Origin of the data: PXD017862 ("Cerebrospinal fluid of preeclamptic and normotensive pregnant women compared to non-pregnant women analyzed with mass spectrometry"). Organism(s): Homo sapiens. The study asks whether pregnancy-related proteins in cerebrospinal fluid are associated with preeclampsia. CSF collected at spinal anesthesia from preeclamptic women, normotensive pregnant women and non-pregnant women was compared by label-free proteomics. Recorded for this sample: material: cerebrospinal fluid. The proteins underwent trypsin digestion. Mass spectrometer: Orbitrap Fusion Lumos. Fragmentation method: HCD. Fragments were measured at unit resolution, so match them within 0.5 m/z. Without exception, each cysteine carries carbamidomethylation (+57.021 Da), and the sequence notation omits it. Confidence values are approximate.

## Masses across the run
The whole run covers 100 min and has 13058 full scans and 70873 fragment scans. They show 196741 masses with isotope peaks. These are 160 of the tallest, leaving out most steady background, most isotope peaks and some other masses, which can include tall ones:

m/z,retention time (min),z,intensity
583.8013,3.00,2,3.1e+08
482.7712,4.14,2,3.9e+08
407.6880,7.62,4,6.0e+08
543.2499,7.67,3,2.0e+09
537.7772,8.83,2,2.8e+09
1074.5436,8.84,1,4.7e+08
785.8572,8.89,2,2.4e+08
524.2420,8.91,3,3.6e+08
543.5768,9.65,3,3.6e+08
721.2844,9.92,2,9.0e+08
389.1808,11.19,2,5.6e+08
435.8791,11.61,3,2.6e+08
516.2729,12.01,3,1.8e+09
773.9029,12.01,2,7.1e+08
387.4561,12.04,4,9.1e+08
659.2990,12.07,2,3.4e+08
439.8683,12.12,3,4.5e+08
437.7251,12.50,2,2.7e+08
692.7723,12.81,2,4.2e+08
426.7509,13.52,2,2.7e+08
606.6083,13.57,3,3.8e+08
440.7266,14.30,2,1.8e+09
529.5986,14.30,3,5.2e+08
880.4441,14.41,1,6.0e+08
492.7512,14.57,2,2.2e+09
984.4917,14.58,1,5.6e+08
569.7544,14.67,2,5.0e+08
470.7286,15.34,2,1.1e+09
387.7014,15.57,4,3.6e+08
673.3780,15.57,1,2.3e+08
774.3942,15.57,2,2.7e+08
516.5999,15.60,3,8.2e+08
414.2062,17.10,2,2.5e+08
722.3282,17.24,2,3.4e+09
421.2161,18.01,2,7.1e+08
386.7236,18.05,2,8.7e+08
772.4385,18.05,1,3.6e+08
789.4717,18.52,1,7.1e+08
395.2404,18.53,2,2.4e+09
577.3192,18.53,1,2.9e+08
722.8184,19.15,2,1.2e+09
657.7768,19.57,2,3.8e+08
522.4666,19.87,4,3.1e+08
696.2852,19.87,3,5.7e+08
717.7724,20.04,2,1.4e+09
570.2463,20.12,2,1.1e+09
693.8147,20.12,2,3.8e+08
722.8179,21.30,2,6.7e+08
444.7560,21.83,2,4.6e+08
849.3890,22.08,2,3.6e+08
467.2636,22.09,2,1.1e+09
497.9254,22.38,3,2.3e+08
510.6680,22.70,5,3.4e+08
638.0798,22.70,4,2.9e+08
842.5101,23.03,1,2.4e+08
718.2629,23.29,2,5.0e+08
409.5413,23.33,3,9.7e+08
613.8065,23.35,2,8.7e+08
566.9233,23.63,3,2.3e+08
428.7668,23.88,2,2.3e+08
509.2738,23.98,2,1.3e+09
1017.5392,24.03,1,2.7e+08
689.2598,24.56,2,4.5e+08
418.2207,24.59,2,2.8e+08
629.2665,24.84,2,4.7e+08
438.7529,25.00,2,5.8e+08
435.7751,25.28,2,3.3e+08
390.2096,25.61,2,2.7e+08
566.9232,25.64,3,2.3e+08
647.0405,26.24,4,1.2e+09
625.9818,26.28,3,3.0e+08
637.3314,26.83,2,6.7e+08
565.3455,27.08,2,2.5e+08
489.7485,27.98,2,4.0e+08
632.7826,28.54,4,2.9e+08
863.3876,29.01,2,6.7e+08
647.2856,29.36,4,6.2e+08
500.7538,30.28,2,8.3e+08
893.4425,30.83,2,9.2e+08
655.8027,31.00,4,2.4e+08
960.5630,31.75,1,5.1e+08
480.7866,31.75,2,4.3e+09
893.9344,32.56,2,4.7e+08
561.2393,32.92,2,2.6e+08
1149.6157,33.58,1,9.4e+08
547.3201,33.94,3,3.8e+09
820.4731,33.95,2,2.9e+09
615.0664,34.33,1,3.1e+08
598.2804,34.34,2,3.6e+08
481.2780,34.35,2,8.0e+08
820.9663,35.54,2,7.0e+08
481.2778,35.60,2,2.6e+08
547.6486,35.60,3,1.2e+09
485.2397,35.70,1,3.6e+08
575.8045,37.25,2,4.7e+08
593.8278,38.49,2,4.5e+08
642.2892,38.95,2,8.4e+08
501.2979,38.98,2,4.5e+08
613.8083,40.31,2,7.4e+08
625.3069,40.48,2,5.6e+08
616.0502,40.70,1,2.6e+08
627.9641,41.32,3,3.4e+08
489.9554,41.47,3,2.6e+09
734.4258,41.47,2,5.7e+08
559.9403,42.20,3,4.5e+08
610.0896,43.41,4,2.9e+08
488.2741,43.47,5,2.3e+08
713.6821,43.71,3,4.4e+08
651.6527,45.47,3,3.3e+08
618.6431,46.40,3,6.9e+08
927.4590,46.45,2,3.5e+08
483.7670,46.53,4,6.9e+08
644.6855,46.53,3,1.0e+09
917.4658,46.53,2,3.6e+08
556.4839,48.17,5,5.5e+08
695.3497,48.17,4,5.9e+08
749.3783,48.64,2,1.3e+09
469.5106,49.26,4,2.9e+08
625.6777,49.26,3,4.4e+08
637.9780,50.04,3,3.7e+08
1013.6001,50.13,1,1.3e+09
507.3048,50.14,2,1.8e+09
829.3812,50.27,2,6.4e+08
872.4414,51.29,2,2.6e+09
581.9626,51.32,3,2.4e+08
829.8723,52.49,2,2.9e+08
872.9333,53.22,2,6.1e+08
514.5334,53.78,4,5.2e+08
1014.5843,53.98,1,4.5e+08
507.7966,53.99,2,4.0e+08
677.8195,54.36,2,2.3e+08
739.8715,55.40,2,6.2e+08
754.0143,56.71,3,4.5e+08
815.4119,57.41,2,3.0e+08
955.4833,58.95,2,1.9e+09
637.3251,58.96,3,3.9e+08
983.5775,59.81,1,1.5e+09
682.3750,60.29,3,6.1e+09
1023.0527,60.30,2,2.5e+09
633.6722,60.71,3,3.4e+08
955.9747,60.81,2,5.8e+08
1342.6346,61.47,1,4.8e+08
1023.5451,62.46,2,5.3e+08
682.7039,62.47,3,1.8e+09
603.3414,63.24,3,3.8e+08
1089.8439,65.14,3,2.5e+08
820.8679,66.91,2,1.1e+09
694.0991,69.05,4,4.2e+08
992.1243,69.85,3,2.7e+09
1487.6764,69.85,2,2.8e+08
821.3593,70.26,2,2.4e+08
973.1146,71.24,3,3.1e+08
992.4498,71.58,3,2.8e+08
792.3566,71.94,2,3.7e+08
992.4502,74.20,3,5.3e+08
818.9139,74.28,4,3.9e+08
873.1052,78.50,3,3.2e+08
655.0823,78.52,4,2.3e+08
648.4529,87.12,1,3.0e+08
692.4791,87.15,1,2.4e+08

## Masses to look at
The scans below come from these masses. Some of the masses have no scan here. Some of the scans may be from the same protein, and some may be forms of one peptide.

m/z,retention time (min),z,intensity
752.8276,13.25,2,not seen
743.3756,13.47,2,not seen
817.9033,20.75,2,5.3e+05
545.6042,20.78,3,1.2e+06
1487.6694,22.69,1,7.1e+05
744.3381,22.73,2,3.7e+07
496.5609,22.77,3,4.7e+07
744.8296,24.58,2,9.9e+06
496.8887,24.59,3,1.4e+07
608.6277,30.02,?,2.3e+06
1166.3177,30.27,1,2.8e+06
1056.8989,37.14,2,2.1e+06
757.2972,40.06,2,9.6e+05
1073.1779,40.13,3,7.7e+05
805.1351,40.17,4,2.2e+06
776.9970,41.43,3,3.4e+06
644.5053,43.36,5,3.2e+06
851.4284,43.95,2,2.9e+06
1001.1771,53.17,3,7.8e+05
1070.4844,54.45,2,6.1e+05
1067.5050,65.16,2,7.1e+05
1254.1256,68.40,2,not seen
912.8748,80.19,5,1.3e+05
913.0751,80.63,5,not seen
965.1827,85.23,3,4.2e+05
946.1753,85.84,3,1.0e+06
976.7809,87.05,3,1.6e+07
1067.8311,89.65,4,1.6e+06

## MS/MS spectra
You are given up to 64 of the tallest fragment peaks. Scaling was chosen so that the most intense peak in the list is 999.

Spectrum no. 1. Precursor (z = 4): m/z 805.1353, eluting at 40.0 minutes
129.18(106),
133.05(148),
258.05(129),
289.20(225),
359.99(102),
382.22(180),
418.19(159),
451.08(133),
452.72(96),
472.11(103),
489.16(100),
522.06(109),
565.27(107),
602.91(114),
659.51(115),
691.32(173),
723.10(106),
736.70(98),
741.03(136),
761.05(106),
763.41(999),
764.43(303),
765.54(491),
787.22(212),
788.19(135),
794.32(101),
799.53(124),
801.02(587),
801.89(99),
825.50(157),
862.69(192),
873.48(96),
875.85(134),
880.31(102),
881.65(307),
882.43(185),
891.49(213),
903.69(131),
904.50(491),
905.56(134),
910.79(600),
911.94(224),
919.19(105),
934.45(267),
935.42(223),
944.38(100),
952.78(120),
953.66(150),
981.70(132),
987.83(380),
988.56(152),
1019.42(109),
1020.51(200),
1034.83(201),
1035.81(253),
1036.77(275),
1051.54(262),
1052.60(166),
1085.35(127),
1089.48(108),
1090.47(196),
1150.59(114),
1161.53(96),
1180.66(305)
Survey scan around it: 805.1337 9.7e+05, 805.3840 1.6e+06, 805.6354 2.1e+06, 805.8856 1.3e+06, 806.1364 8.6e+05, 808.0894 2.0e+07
Ions assigned: y5 at 565.27, y7 +PT at 763.41, y7²⁺ at 382.22, y8 +K at 891.49, y9 +C at 1051.54, y10 +V at 1150.59, y16²⁺ at 919.19, y20³⁺ at 787.22, y22³⁺ +LL at 862.69, y23³⁺ +G at 881.65, y24³⁺ +S at 910.79, b2 +CP at 258.05, b4 +CA at 489.16, b9 at 1019.42, b16²⁺ at 903.69, b17²⁺ +V at 952.78, b18²⁺ +Y at 1034.83, y8-H2O at 873.48, a1 at 133.05, y4 or b3 at 418.19, b12²⁺ or y18³⁺ at 691.32, y25³⁺ or b24³⁺ at 934.45, y17²⁺ or y26³⁺ at 987.83, parent-H2O⁴⁺ at 801.02, y7 iso1 at 764.43, y9 iso1 at 1052.60
Proposed peptide: CPCASGLLCQPHSHSLVYVCKPTFVGSR
How sure: secure, 99%
Could also be: none
From: Dickkopf-related protein 3 (DKK3, Q9UBP4)

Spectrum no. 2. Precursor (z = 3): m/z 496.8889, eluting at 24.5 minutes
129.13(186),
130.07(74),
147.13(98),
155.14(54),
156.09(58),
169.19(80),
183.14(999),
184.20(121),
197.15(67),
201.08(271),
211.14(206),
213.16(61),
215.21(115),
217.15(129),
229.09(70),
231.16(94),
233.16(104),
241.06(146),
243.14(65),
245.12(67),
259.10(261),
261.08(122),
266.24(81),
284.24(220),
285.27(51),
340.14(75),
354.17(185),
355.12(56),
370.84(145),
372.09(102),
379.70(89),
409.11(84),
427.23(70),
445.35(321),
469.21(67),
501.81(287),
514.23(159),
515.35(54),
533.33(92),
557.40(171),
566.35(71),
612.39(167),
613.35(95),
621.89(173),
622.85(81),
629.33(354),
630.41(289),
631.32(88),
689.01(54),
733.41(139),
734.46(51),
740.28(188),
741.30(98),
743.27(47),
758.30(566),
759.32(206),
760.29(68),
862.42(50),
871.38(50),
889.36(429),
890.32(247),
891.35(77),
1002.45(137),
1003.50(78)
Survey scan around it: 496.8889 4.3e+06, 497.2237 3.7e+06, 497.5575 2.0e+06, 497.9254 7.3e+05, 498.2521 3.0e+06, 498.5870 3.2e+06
Ions assigned: y1 +K at 147.13, y2 +H at 284.24, y4 +TQ[Deamidated] at 514.23, y5 +D at 629.33, y6 +E at 758.30, y6²⁺ at 379.70, y7 +M at 889.36, y7²⁺ at 445.35, y8 +L at 1002.45, y8²⁺ at 501.81, y9²⁺ +E at 566.35, b2 +EV at 229.09, y1-H2O at 129.13, y2-H2O at 266.24, y6-H2O at 740.28, y6-H2O²⁺ at 370.84, y7-H2O at 871.38, y9-H2O²⁺ at 557.40, y10-H2O²⁺ at 621.89, b2-H2O at 211.14, b3-H2O at 340.14, b4-H2O at 469.21, a2 at 201.08, y4 iso1 at 515.35, y6-H2O iso1 at 741.30, y6 iso1 at 759.32, y7 iso1 at 890.32, y8 iso1 at 1003.50
Proposed peptide: EVEELMEDTQ[Deamidated]HK
How sure: probable, 95%
Could also be: none
From: Dickkopf-related protein 3 (DKK3, Q9UBP4)

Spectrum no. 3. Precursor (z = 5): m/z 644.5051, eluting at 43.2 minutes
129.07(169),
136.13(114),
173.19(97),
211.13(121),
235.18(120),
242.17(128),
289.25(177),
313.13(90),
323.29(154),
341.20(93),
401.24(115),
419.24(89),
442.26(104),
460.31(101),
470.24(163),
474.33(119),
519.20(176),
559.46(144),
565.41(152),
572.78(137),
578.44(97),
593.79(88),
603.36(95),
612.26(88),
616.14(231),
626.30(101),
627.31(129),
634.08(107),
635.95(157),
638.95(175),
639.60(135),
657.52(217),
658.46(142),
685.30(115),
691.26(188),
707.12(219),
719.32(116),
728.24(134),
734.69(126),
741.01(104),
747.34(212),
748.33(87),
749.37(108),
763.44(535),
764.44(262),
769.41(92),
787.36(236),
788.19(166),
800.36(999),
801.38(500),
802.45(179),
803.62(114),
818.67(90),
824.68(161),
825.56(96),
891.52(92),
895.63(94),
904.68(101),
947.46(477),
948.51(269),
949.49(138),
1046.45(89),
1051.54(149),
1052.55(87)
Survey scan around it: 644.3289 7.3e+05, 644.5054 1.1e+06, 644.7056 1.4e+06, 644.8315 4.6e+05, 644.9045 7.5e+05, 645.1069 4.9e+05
Ions assigned: y5 at 565.41, y7 +PT at 763.44, y8 +K at 891.52, y9 +C at 1051.54, y11²⁺ +YV at 657.52, y12²⁺ +V at 707.12, immonium Y at 136.13, y7 iso1 at 764.44, y9 iso1 at 1052.55
Proposed peptide: CPCASGLLCQ[Deamidated]PHSHSLVYVCKPTFVGSR
How sure: outside chance, 25%
Could also be: CPCASGLLCQPHSHSLVYVCKPTFVGSR isolated at M+1 - outside chance, 5%
Either deamidation, or the instrument picked a heavier isotope.
From: Dickkopf-related protein 3 (DKK3, Q9UBP4), if the peptide is right

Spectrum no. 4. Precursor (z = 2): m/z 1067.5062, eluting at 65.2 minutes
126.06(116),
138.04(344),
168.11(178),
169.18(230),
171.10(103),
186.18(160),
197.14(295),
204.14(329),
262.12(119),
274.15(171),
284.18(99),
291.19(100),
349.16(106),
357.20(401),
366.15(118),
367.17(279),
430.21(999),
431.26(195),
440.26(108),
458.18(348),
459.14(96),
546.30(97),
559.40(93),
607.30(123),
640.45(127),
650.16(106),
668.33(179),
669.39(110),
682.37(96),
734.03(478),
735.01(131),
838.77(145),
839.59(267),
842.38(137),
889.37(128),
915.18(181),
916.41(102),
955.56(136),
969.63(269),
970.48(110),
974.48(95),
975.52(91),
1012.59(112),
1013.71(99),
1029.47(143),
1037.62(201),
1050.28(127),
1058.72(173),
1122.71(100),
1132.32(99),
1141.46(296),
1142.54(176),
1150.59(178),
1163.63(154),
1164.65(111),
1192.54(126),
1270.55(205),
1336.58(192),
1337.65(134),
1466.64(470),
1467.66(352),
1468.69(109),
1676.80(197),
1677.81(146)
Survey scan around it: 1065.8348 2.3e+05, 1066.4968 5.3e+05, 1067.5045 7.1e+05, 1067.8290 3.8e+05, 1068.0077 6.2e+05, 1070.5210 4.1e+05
Ions assigned: y2 +SR at 262.12, y4 +PA at 430.21, y6 +HD at 682.37, y7 +C at 842.38, y8 +L at 955.56, y10 +GE at 1141.46, y11 +E at 1270.55, y13 +PV at 1466.64, y13²⁺ at 734.03, y15 +PL at 1676.80, y16²⁺ +T at 889.37, y17²⁺ +C at 969.63, b2 +PV at 197.14, b3 +C at 357.20, b4 +T at 458.18, b6 +PL at 668.33, b4-H2O at 440.26, a2 at 169.18, parent-H2O²⁺ at 1058.72, y4 iso1 at 431.26, b4 iso1 at 459.14, y10 iso1 at 1142.54, y13 iso1 at 1467.66, y15 iso1 at 1677.81
Proposed peptide: PVCTPLPVEGELCHDPASR
How sure: secure, 99%
Could also be: none
From: Dickkopf-related protein 3 (DKK3, Q9UBP4)

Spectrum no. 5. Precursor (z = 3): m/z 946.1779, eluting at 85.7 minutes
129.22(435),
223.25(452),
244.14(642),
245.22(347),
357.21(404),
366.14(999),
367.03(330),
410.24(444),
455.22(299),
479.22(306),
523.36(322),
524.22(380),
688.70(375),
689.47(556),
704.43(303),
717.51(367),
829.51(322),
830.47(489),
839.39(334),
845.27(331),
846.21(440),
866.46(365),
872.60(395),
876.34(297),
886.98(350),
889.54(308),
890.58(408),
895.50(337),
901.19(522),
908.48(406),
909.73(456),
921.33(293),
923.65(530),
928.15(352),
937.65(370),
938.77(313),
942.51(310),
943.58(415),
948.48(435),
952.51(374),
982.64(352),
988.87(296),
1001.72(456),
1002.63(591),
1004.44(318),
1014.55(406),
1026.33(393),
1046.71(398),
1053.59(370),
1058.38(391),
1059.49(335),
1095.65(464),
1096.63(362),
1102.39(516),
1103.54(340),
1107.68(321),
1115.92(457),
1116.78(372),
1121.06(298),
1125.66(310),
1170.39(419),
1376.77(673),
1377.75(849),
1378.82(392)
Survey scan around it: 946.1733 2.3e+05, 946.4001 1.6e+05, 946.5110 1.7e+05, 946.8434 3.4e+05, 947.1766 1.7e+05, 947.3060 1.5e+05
Ions assigned: y8 at 982.64, y9 +L at 1095.65, y12 +PAI at 1376.77, y16²⁺ at 909.73, y18²⁺ +LA at 1001.72, y19²⁺ +L at 1058.38, y20²⁺ +D at 1115.92, b3 +SYD at 366.14, b4 +L at 479.22, b8 at 948.48, b17²⁺ at 928.15, a2 at 223.25, y7 or y15²⁺ at 845.27, b3 iso1 at 367.03, y9 iso1 at 1096.63
Proposed peptide: SYDLQDLLAQAELPAILHTELNLQK
How sure: secure, 99%
Could also be: none
From: Angiotensinogen (AGT, P01019)

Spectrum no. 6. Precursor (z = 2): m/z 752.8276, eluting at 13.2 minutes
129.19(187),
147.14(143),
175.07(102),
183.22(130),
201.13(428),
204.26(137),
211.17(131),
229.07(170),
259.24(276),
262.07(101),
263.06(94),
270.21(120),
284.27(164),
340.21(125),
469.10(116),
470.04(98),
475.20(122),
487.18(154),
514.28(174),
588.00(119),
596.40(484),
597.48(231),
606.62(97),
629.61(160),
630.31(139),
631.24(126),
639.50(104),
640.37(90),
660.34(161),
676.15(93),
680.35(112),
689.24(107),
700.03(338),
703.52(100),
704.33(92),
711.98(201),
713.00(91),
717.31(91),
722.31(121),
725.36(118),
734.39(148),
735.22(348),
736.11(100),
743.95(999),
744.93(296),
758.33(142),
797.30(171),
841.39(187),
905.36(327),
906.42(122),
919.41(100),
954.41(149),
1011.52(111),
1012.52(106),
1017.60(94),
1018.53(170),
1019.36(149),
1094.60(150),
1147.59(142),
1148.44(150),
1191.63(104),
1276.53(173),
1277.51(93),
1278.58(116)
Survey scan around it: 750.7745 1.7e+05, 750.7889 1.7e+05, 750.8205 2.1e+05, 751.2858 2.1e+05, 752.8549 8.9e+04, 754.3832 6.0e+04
Relative to scan 2, the neutral mass is about 16.00 Da heavier. Recurring here: scan 2's b2, y1, y2, y4 and y6. Moved by the same mass: scan 2's y7 to 905.36, y8 to 1018.53.
Ions assigned: y1 +K at 147.14, y2 +H at 284.27, y4 +TQ[Deamidated] at 514.28, y6 +ED at 758.33, y7 +M[Oxidation] at 905.36, y8 +L at 1018.53, y9 +E at 1147.59, y10 +E at 1276.53, b2 +EV at 229.07, b4 +EE at 487.18, y1-H2O at 129.19, b2-H2O at 211.17, b3-H2O at 340.21, b4-H2O at 469.10, a2 at 201.13, parent-H2O²⁺ at 743.95, y7 iso1 at 906.42, y10 iso1 at 1277.51
Proposed peptide: EVEELM[Oxidation]EDTQ[Deamidated]HK
How sure: secure, 98%
Could also be: none
From: Dickkopf-related protein 3 (DKK3, Q9UBP4)

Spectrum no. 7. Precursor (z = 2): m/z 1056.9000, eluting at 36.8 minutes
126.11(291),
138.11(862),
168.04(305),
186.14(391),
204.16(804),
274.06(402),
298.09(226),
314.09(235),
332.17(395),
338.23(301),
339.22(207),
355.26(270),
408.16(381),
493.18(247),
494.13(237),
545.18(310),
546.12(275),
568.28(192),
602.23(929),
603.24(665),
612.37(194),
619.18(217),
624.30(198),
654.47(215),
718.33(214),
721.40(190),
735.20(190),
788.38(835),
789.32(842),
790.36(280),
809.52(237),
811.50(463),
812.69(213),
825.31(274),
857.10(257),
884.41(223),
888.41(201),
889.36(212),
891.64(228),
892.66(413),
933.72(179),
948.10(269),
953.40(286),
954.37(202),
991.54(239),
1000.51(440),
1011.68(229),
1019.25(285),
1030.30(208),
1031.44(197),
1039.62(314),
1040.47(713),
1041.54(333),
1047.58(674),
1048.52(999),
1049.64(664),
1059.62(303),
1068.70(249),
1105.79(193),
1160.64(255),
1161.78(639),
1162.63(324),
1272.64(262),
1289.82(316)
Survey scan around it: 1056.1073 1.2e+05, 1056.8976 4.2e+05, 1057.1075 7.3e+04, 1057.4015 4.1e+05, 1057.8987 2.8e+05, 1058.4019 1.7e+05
Ions assigned: y3 +CTK at 408.16, y4 +H at 545.18, y5 +G at 602.23, y6 +W at 788.38, y8 +CV at 1047.58, y9 +L at 1160.64, y10 +Q[Deamidated] at 1289.82, y13²⁺ +CGD at 811.50, y14²⁺ +C at 891.64, b3 +DSE at 332.17, b8 at 953.40, y10-NH3 at 1272.64, b3-H2O at 314.09, a5 at 624.30, b8 iso1 at 954.37
Proposed peptide: DSECCGDQ[Deamidated]LCVWGHCTK
How sure: uncertain, 55%
Could also be: none
From: Dickkopf-related protein 3 (DKK3, Q9UBP4), if the peptide is right

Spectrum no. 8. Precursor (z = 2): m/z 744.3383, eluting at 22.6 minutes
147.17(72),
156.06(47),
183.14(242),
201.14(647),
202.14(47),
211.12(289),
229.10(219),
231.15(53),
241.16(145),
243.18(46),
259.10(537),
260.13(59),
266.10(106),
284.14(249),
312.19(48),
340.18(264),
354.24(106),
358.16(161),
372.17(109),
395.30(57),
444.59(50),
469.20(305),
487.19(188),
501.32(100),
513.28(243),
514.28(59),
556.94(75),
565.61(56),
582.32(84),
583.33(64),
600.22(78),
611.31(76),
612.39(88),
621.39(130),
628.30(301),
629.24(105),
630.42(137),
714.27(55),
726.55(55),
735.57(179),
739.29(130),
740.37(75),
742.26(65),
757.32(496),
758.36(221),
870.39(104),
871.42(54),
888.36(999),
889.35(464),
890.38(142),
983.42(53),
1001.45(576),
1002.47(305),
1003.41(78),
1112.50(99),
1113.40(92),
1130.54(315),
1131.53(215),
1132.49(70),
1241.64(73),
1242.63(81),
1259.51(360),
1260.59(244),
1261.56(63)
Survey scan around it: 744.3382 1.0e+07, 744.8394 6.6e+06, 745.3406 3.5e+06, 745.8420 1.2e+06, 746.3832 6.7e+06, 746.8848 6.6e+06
Compared with scan 2, the neutral mass is about 0.98 Da lighter. Shared peaks include scan 2's b2, y1, y2 and y8²⁺.
Ions assigned: y1 +K at 147.17, y2 +H at 284.14, y4 +TQ at 513.28, y5 +D at 628.30, y6 +E at 757.32, y7 +M at 888.36, y7²⁺ at 444.59, y8 +L at 1001.45, y8²⁺ at 501.32, y9 +E at 1130.54, y10 +E at 1259.51, y10²⁺ at 630.42, b2 +EV at 229.10, b3 +E at 358.16, b4 +E at 487.19, b5 +L at 600.22, y2-H2O at 266.10, y3-NH3 at 395.30, y5-NH3 at 611.31, y6-H2O at 739.29, y7-H2O at 870.39, y8-H2O at 983.42, y9-H2O at 1112.50, y10-H2O at 1241.64, y10-H2O²⁺ at 621.39, b2-H2O at 211.12, b3-H2O at 340.18, b4-H2O at 469.20, b5-H2O at 582.32, b6-NH3 at 714.27, a2 at 201.14, parent-H2O²⁺ at 735.57, y4 iso1 at 514.28, y5 iso1 at 629.24, y6 iso1 at 758.36, y7 iso1 at 889.35, y8 iso1 at 1002.47, y9 iso1 at 1131.53, y10 iso1 at 1260.59
Proposed peptide: EVEELMEDTQHK
How sure: secure, 99%
Could also be: none
From: Dickkopf-related protein 3 (DKK3, Q9UBP4)

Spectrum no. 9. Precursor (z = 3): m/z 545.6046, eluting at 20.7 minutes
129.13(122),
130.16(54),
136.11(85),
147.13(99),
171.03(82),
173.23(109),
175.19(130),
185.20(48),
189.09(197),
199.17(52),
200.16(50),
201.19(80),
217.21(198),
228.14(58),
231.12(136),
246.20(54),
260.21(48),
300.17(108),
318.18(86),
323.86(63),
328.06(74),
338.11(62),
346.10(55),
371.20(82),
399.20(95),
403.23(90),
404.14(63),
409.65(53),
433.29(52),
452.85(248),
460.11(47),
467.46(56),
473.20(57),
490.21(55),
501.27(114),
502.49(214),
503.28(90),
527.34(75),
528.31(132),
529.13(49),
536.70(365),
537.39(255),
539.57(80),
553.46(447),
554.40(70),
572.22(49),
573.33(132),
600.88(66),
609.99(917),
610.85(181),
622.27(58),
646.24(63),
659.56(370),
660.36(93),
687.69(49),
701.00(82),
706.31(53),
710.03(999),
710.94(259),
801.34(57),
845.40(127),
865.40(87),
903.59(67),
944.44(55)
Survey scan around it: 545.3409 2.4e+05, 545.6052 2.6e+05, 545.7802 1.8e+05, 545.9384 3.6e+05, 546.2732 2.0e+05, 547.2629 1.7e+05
Ions assigned: y1 +R at 175.19, y5 at 646.24, y5²⁺ at 323.86, y10²⁺ at 553.46, y11²⁺ +I at 609.99, y12²⁺ +V at 659.56, y13²⁺ +T at 710.03, b2 +SE at 217.21, b3 +T at 318.18, y3-NH3 at 371.20, y13-H2O²⁺ at 701.00, b3-H2O at 300.17, b4-H2O at 399.20, a2 at 189.09
Proposed peptide: SETVITSVGDEEGRR
How sure: secure, 99%
Could also be: none
From: Dickkopf-related protein 3 (DKK3, Q9UBP4)

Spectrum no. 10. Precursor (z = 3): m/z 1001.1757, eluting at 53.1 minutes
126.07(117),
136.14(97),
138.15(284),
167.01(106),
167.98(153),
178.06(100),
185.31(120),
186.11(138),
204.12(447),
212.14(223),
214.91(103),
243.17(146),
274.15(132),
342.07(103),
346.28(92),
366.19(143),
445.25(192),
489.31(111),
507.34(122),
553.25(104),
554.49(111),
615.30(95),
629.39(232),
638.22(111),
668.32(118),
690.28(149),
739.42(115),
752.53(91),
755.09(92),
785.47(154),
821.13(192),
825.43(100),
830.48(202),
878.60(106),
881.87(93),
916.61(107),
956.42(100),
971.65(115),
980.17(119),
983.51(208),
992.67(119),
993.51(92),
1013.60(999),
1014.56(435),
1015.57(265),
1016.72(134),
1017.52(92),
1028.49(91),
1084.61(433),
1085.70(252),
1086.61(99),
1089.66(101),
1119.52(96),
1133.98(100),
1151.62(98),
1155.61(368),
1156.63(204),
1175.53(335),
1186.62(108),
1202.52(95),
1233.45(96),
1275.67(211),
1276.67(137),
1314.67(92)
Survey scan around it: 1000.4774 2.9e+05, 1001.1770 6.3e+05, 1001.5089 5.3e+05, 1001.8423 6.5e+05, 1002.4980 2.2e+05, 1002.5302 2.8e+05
Ions assigned: y3 +QAK at 346.28, y4 +V at 445.25, y6 +AL at 629.39, y9 +SSI at 916.61, y10 +P at 1013.60, y10²⁺ at 507.34, y11 +A at 1084.61, y12 +A at 1155.61, y23²⁺ at 1151.62, y26²⁺ +NPD at 1314.67, b4 at 489.31, b11 at 1202.52, b14²⁺ +TVT at 752.53, immonium Y at 136.14, y10 iso1 at 1014.56, y11 iso1 at 1085.70, y12 iso1 at 1156.63
Proposed peptide: YNPNPDQ[Deamidated]SVSVTVTTNQAAPSSIALVQAK
How sure: favoured, 65%
Could also be: YN[Deamidated]PNPDQSVSVTVTTNQAAPSSIALVQAK - outside chance, 10%; YNPN[Deamidated]PDQSVSVTVTTNQAAPSSIALVQAK - outside chance, 5%
The site of the modification is ambiguous.
From: Ephrin type-A receptor 4 (EPHA4, P54764)

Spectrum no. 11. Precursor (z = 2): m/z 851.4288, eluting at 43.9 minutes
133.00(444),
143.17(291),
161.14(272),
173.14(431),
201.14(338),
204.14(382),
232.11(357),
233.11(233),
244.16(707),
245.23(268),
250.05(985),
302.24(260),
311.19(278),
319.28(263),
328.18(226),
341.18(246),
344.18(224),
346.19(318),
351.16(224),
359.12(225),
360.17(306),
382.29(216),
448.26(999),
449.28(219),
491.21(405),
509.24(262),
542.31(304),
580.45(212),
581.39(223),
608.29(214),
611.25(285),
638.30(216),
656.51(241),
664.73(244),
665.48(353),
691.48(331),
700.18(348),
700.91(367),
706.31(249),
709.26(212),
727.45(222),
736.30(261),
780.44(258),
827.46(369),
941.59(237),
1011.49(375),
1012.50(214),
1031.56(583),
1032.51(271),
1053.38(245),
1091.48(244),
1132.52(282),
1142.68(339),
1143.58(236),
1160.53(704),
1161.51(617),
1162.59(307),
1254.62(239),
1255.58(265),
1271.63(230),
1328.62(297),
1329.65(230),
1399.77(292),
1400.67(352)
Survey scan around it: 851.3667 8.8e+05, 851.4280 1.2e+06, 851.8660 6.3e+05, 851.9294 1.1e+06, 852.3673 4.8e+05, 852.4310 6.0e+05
Ions assigned: y2 +AA at 161.14, y3 +A at 232.11, y7 at 542.31, y9 +RE at 827.46, y11 +AL at 1011.49, y12 +M at 1142.68, y13 +E at 1271.63, y14 +E at 1400.67, y14²⁺ at 700.91, b2 +SL at 201.14, b3 +T at 302.24, b9 at 1031.56, b10 +E at 1160.53, b12 +PA at 1328.62, b13 +A at 1399.77, y13-NH3 at 1254.62, a2 at 173.14, b6 or b13-H2O²⁺ at 691.48, y11 iso1 at 1012.50, b9 iso1 at 1032.51, b10 iso1 at 1161.51, b12 iso1 at 1329.65
Proposed peptide: SLTEEMALREPAAAAAA
How sure: secure, 99%
Could also be: none
From: Dickkopf-related protein 3 (DKK3, Q9UBP4)

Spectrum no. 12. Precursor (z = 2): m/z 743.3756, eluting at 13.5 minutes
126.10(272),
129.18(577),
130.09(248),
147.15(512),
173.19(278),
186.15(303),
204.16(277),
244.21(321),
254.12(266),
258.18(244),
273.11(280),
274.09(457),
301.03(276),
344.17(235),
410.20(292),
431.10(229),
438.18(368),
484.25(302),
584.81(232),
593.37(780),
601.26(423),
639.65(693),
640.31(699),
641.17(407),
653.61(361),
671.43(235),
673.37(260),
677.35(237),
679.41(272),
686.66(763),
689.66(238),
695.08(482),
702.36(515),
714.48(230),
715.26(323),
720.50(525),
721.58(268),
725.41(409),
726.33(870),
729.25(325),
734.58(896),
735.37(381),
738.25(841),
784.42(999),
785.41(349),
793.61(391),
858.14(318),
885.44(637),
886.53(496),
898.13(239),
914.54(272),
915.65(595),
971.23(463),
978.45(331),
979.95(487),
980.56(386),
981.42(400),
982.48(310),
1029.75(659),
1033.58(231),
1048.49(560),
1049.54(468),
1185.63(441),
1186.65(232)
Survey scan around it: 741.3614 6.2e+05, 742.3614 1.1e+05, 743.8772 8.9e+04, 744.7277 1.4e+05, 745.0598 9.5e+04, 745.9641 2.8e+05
Ions assigned: y1 +K at 147.15, y7 at 784.42, y8 +T at 885.44, y9 +Y at 1048.49, y10 +H at 1185.63, y10²⁺ at 593.37, y12²⁺ +GV at 671.43, b4 at 301.03, b5 +H at 438.18, b6 +Y at 601.26, b7 +T at 702.36, a4 at 273.11, a5 at 410.20, parent-H2O²⁺ at 734.58, y7 iso1 at 785.41, y9 iso1 at 1049.54, y10 iso1 at 1186.65
Proposed peptide: GSGVHYTPQQNGLK
How sure: secure, 98%
Could also be: none
From: Ephrin type-A receptor 4 (EPHA4, P54764)

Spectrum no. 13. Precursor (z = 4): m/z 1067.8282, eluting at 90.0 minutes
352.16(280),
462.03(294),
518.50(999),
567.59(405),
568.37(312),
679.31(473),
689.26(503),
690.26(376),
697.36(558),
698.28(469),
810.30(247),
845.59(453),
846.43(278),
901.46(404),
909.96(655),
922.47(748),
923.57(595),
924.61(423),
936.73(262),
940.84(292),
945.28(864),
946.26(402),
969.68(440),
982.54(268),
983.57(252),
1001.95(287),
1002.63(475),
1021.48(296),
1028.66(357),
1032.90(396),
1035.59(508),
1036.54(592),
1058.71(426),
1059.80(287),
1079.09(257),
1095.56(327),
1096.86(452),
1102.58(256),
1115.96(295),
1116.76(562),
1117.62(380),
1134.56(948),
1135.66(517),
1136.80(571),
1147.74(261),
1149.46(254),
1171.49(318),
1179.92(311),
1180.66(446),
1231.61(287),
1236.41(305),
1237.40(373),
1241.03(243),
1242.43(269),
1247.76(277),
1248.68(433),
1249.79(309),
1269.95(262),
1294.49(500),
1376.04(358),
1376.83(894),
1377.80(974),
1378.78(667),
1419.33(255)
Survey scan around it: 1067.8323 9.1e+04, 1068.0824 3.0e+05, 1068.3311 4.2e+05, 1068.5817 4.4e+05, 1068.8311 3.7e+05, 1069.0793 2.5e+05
Against scan 5, this peptide measures about 1431.77 Da heavier. Recurring here: scan 5's y8, y9, y12 and y20²⁺.
Ions assigned: y8 at 982.54, y9 +L at 1095.56, y12 +PAI at 1376.83, y14²⁺ +EL at 810.30, y20²⁺ at 1115.96, y21²⁺ +Q at 1179.92, y22²⁺ +L at 1236.41, b3 +TIH at 352.16, b6 +LTM at 697.36, b8 +PQ at 922.47, b8²⁺ at 462.03, b9 +L at 1035.59, b9²⁺ at 518.50, b11 +VL at 1247.76, y7 or y15²⁺ at 845.59, y27-H2O³⁺ or y18²⁺ at 1001.95, b10 or b20²⁺ at 1134.56
Proposed peptide: TIHLTMPQLVLQGSYDLQDLLAQAELPAILHTELNLQK
How sure: secure, 99%
Could also be: none
From: Angiotensinogen (AGT, P01019)

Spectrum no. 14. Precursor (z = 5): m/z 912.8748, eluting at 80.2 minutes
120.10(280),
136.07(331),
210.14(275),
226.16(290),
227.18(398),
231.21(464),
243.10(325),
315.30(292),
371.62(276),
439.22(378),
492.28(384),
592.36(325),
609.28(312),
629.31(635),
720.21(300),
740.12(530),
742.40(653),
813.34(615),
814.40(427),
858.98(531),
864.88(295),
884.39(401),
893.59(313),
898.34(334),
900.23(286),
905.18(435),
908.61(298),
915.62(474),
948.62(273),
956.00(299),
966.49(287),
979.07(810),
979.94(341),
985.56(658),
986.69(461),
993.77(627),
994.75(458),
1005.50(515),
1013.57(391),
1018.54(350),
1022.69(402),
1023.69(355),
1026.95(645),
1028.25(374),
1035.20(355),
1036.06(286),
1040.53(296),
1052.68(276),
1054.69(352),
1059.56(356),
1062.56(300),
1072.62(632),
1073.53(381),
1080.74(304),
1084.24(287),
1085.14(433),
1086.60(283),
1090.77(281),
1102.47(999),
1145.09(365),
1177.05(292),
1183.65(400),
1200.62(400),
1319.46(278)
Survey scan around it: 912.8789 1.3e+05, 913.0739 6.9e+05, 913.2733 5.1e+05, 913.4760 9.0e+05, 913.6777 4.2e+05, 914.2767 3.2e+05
Ions assigned: y4 at 492.28, y5 +H at 629.31, y5²⁺ at 315.30, y6 +L at 742.40, y6²⁺ at 371.62, y7 +A at 813.34, y9 +AT at 985.56, y10 +S at 1072.62, y11 +Q at 1200.62, y23²⁺ at 1319.46, y25³⁺ +EV at 956.00, y26³⁺ +L at 993.77, b2 +EP at 227.18, immonium F at 120.10, immonium Y at 136.07, y9 iso1 at 986.69, y10 iso1 at 1073.53
Proposed peptide: EPTESTQ[Deamidated]QLNKPEVLEVTLNRPFLFAVYDQSATALHFLGR
How sure: outside chance, 25%
Could also be: EPTESTQQ[Deamidated]LNKPEVLEVTLNRPFLFAVYDQSATALHFLGR - outside chance, 25%; EPTESTQQLNKPEVLEVTLN[Deamidated]RPFLFAVYDQSATALHFLGR - outside chance, 15%; EPTESTQQLN[Deamidated]KPEVLEVTLNRPFLFAVYDQSATALHFLGR - outside chance, 15%
The site of the modification is ambiguous.
From: Angiotensinogen (AGT, P01019), if the peptide is right

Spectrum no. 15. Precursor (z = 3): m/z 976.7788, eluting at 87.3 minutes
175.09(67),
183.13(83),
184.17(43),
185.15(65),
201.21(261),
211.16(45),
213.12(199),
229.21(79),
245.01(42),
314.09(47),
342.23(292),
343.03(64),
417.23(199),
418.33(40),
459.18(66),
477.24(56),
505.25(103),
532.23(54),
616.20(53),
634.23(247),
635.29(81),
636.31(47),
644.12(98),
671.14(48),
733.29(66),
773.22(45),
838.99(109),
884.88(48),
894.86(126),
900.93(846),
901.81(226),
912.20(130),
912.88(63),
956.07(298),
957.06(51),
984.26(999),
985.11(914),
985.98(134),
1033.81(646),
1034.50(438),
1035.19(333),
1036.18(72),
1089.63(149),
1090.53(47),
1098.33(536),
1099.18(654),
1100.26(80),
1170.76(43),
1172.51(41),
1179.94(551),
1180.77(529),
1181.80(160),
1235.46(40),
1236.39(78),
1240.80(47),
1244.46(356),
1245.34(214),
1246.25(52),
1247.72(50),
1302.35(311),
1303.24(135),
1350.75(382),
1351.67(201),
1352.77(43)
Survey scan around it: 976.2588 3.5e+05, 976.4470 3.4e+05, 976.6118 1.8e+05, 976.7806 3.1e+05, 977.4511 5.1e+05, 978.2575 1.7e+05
Ions assigned: y1 +R at 175.09, y3 +LE at 417.23, y4 +D at 532.23, y13²⁺ at 838.99, y14²⁺ +F at 912.20, y15²⁺ +S at 956.07, y16²⁺ +G at 984.26, y17²⁺ +V at 1033.81, y18²⁺ +E at 1098.33, y19²⁺ +Y at 1179.94, y20²⁺ +E at 1244.46, y21²⁺ +D at 1302.35, y22²⁺ +P at 1350.75, y22³⁺ at 900.93, b2 +EV at 229.21, b6 at 733.29, y18-H2O²⁺ at 1089.63, y22-H2O³⁺ at 894.86, b2-H2O at 211.16, b21-H2O²⁺ at 1247.72, a2 at 201.21, y3 iso1 at 418.33
Proposed peptide: EVPDEYEVGSFMEEVRQ[Deamidated]ELEDLER
How sure: probable, 85%
Could also be: none
From: Dickkopf-related protein 3 (DKK3, Q9UBP4)

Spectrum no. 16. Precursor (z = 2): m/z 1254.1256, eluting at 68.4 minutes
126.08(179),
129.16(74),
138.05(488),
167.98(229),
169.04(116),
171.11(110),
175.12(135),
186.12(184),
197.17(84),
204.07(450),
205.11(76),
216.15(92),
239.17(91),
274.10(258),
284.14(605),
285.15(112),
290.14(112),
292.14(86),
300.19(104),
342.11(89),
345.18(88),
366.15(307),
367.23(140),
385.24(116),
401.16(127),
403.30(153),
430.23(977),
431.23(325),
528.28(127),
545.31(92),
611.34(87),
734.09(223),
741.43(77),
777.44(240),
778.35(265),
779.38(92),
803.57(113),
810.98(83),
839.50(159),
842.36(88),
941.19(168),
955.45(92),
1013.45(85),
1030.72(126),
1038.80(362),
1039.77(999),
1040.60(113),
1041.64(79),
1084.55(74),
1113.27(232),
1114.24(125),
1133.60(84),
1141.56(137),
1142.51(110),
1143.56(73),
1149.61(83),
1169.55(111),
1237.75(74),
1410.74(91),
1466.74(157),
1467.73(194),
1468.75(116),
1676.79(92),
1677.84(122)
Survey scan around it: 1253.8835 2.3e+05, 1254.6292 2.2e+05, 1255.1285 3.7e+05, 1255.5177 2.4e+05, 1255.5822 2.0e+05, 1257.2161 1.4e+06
Against scan 4, the neutral mass is about 373.24 Da heavier. The peaks in common include that scan's y4, y7, y8, y10, y13, y13²⁺ and y15.
Ions assigned: y1 +R at 175.12, y4 +PAS at 430.23, y5 +D at 545.31, y7 +CH at 842.36, y8 +L at 955.45, y9 +E at 1084.55, y10 +G at 1141.56, y13 +PVE at 1466.74, y13²⁺ at 734.09, y15 +PL at 1676.79, b11 at 1237.75, b18²⁺ at 1039.77, y5-NH3 at 528.28, a7 at 803.57, y4 iso1 at 431.23, y10 iso1 at 1142.51
Proposed peptide: LLFPVCTPLPVEGELCHDPASR
How sure: probable, 90%
Could also be: none
From: Dickkopf-related protein 3 (DKK3, Q9UBP4)

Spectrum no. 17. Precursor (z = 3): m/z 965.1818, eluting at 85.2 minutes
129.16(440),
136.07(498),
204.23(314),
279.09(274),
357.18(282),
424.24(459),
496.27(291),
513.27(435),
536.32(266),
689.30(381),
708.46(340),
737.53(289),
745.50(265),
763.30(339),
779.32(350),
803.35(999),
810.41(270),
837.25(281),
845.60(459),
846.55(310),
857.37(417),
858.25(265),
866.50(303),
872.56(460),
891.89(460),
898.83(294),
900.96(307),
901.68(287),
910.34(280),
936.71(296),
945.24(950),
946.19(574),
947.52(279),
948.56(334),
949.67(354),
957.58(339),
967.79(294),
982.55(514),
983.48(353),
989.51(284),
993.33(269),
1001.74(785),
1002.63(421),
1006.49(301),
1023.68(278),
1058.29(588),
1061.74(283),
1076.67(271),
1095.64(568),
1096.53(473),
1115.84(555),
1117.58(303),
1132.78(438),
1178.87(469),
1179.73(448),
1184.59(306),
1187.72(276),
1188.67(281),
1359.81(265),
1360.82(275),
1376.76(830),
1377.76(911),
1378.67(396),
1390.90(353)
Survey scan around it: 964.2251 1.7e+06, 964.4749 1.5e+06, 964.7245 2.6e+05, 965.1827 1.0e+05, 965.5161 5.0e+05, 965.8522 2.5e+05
Against scan 5, this peptide measures about 57.01 Da heavier. Shared peaks include scan 5's y8, y9, y12, y18²⁺, y19²⁺ and y20²⁺. Shifted by that mass: that scan's b4 to 536.32 (b5 here).
Ions assigned: y8 at 982.55, y9 +L at 1095.64, y12 +PAI at 1376.76, y13²⁺ +L at 745.50, y14²⁺ +E at 810.41, y17²⁺ +AQA at 945.24, y18²⁺ +L at 1001.74, y19²⁺ +L at 1058.29, y20²⁺ +D at 1115.84, b5 at 536.32, b7 +QD at 779.32, b10 +LLA at 1076.67, y1-H2O at 129.16, y12-NH3 at 1359.81, b18-H2O²⁺ at 947.52, y7 or y15²⁺ at 845.60, b22-H2O²⁺ or b11-NH3 at 1187.72, immonium Y at 136.07, y8 iso1 at 983.48, y9 iso1 at 1096.53, y12-NH3 iso1 at 1360.82
Proposed peptide: GSYDLQDLLAQAELPAILHTELNLQK
How sure: probable, 90%
Could also be: none
From: Angiotensinogen (AGT, P01019)

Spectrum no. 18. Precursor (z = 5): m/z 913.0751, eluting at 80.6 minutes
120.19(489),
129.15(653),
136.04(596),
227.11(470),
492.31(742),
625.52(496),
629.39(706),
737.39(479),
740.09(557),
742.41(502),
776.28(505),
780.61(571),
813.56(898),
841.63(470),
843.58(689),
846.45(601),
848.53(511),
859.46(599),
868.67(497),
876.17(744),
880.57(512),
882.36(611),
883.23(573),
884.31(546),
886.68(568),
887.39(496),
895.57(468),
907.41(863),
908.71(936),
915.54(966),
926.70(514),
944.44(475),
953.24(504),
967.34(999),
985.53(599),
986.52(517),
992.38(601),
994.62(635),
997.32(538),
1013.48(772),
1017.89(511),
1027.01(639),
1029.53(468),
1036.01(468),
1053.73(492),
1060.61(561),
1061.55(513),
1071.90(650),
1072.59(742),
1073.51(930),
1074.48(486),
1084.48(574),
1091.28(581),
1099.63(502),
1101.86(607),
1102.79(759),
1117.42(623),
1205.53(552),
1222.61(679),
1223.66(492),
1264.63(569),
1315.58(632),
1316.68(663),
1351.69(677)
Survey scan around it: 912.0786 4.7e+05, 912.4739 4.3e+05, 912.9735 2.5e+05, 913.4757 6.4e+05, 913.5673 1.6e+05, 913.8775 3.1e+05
Ions assigned: y4 at 492.31, y5 +H at 629.39, y6 +L at 742.41, y7 +A at 813.56, y9 +AT at 985.53, y10 +S at 1072.59, y12 +DQ at 1315.58, b2 +EP at 227.11, immonium F at 120.19, immonium Y at 136.04
Proposed peptide: EPTESTQQLNKPEVLEVTLN[Deamidated]RPFLFAVYDQSATALHFLGR isolated at M+1
How sure: uncertain, 60%
Could also be: EPTESTQ[Deamidated]QLNKPEVLEVTLNRPFLFAVYDQSATALHFLGR isolated at M+1 - outside chance, 20%
From: Angiotensinogen (AGT, P01019), if the peptide is right

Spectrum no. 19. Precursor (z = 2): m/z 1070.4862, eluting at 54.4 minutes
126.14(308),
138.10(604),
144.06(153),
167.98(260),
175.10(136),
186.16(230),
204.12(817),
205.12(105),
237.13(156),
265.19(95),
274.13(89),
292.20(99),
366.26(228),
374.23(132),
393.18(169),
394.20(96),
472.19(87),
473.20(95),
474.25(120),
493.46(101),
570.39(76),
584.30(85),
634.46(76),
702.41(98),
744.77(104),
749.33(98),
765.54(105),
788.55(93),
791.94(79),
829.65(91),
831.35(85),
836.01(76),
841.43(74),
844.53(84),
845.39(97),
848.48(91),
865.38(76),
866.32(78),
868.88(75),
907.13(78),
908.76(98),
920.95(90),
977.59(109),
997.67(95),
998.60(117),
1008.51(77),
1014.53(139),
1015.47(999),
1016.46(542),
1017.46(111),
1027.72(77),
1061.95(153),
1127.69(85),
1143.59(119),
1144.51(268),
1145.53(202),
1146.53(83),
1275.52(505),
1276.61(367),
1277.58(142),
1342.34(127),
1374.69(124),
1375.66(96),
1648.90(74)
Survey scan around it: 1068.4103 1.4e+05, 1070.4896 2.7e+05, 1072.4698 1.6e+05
Ions assigned: y1 +R at 175.10, y5 at 702.41, y6 +Q[Deamidated] at 831.35, y8 +PS at 1015.47, y9 +E at 1144.51, y10 +M at 1275.52, y11 +V at 1374.69, y12²⁺ +N at 744.77, b2 +TY at 265.19, b3 +Q at 393.18, b7 at 865.38, y4-H2O at 570.39, b6-NH3 at 749.33, b7-NH3 at 848.48, a2 at 237.13, y3 or b4-H2O at 474.25, y8 iso1 at 1016.46, y9 iso1 at 1145.53, y10 iso1 at 1276.61, y11 iso1 at 1375.66
Proposed peptide: TYQVCNVMEPSQ[Deamidated]NNWLR
How sure: probable, 85%
Could also be: TYQVCNVMEPSQNN[Deamidated]WLR - outside chance, 10%
The site of the modification is ambiguous.
From: Ephrin type-A receptor 4 (EPHA4, P54764)

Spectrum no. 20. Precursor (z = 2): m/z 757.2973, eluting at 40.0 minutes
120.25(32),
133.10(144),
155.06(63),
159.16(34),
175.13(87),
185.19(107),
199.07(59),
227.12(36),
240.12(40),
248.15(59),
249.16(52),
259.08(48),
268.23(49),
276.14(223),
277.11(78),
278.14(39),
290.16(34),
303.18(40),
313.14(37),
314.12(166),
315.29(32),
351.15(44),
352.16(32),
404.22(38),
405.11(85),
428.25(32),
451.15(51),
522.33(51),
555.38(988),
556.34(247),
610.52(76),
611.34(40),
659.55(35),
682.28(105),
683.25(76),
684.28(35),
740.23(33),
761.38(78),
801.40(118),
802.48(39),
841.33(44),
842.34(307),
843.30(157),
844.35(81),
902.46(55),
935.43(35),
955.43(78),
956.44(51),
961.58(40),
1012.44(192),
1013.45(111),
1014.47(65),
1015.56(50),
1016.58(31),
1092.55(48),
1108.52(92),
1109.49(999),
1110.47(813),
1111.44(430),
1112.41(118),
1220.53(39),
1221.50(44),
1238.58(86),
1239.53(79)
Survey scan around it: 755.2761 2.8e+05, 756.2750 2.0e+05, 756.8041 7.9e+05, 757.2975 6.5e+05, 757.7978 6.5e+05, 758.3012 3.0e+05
Ions assigned: y1 +R at 175.13, y3 +FQ[Deamidated] at 451.15, y4 +A at 522.33, y5 +C at 682.28, y6 +C at 842.34, y7 +L at 955.43, y8 +G at 1012.44, y9 +P at 1109.49, y9²⁺ at 555.38, y10 +Q[Deamidated] at 1238.58, b2 +DC at 276.14, b3 +Q[Deamidated] at 405.11, y9-NH3 at 1092.55, y10-H2O at 1220.53, y10-NH3 at 1221.50, b2-NH3 at 259.08, a2 at 248.15, y6 iso1 at 843.30, y7 iso1 at 956.44, y8 iso1 at 1013.45, y9 iso1 at 1110.47, y10 iso1 at 1239.53
Proposed peptide: DCQ[Deamidated]PGLCCAFQ[Deamidated]R
How sure: secure, 98%
Could also be: none
From: Dickkopf-related protein 3 (DKK3, Q9UBP4)

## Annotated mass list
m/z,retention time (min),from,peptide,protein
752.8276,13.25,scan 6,EVEELM[Oxidation]EDTQ[Deamidated]HK,DKK3
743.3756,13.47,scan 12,GSGVHYTPQQNGLK,EPHA4
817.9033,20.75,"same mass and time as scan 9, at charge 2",SETVITSVGDEEGRR,DKK3
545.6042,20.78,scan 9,SETVITSVGDEEGRR,DKK3
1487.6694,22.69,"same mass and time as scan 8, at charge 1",EVEELMEDTQHK,DKK3
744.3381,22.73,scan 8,EVEELMEDTQHK,DKK3
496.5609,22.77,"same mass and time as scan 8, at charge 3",EVEELMEDTQHK,DKK3
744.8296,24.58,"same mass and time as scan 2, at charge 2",EVEELMEDTQ[Deamidated]HK,DKK3
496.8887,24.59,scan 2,EVEELMEDTQ[Deamidated]HK,DKK3
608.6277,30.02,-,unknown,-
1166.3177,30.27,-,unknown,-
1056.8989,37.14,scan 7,DSECCGDQ[Deamidated]LCVWGHCTK (uncertain),"DKK3, if the peptide is right"
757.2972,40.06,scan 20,DCQ[Deamidated]PGLCCAFQ[Deamidated]R,DKK3
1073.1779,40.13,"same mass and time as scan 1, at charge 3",CPCASGLLCQPHSHSLVYVCKPTFVGSR,DKK3
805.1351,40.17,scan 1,CPCASGLLCQPHSHSLVYVCKPTFVGSR,DKK3
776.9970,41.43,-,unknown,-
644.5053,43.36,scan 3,CPCASGLLCQ[Deamidated]PHSHSLVYVCKPTFVGSR (only a guess),"DKK3, if the peptide is right"
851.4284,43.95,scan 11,SLTEEMALREPAAAAAA,DKK3
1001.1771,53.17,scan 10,YNPNPDQ[Deamidated]SVSVTVTTNQAAPSSIALVQAK (site uncertain),EPHA4
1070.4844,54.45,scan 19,TYQVCNVMEPSQ[Deamidated]NNWLR (site uncertain),EPHA4
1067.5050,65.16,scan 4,PVCTPLPVEGELCHDPASR,DKK3
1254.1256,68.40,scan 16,LLFPVCTPLPVEGELCHDPASR,DKK3
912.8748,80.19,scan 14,EPTESTQ[Deamidated]QLNKPEVLEVTLNRPFLFAVYDQSATALHFLGR (only a guess),"AGT, if the peptide is right"
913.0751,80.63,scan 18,EPTESTQQLNKPEVLEVTLN[Deamidated]RPFLFAVYDQSATALHFLGR isolated at M+1 (uncertain),"AGT, if the peptide is right"
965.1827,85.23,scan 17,GSYDLQDLLAQAELPAILHTELNLQK,AGT
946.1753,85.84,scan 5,SYDLQDLLAQAELPAILHTELNLQK,AGT
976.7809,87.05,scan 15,EVPDEYEVGSFMEEVRQ[Deamidated]ELEDLER,DKK3
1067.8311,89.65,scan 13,TIHLTMPQLVLQGSYDLQDLLAQAELPAILHTELNLQK,AGT

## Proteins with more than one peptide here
- Scans 1, 2, 4, 6, 8, 9, 11, 15, 16 and 20: 8 peptides of Dickkopf-related protein 3 (DKK3, Q9UBP4). These scans cover residues 53-64, 129-143, 213-224, 226-247, 265-292 and 303-343 of its 350 residues. Scans 3 and 7 may belong here too.
- Scans 5, 13 and 17: 3 peptides of Angiotensinogen (AGT, P01019). These scans cover residues 367-404 of its 476 residues. Scans 14 and 18 may belong here too.
- Scans 10, 12 and 19: 3 peptides of Ephrin type-A receptor 4 (EPHA4, P54764). These scans cover residues 69-85, 381-394 and 422-450 of its 986 residues.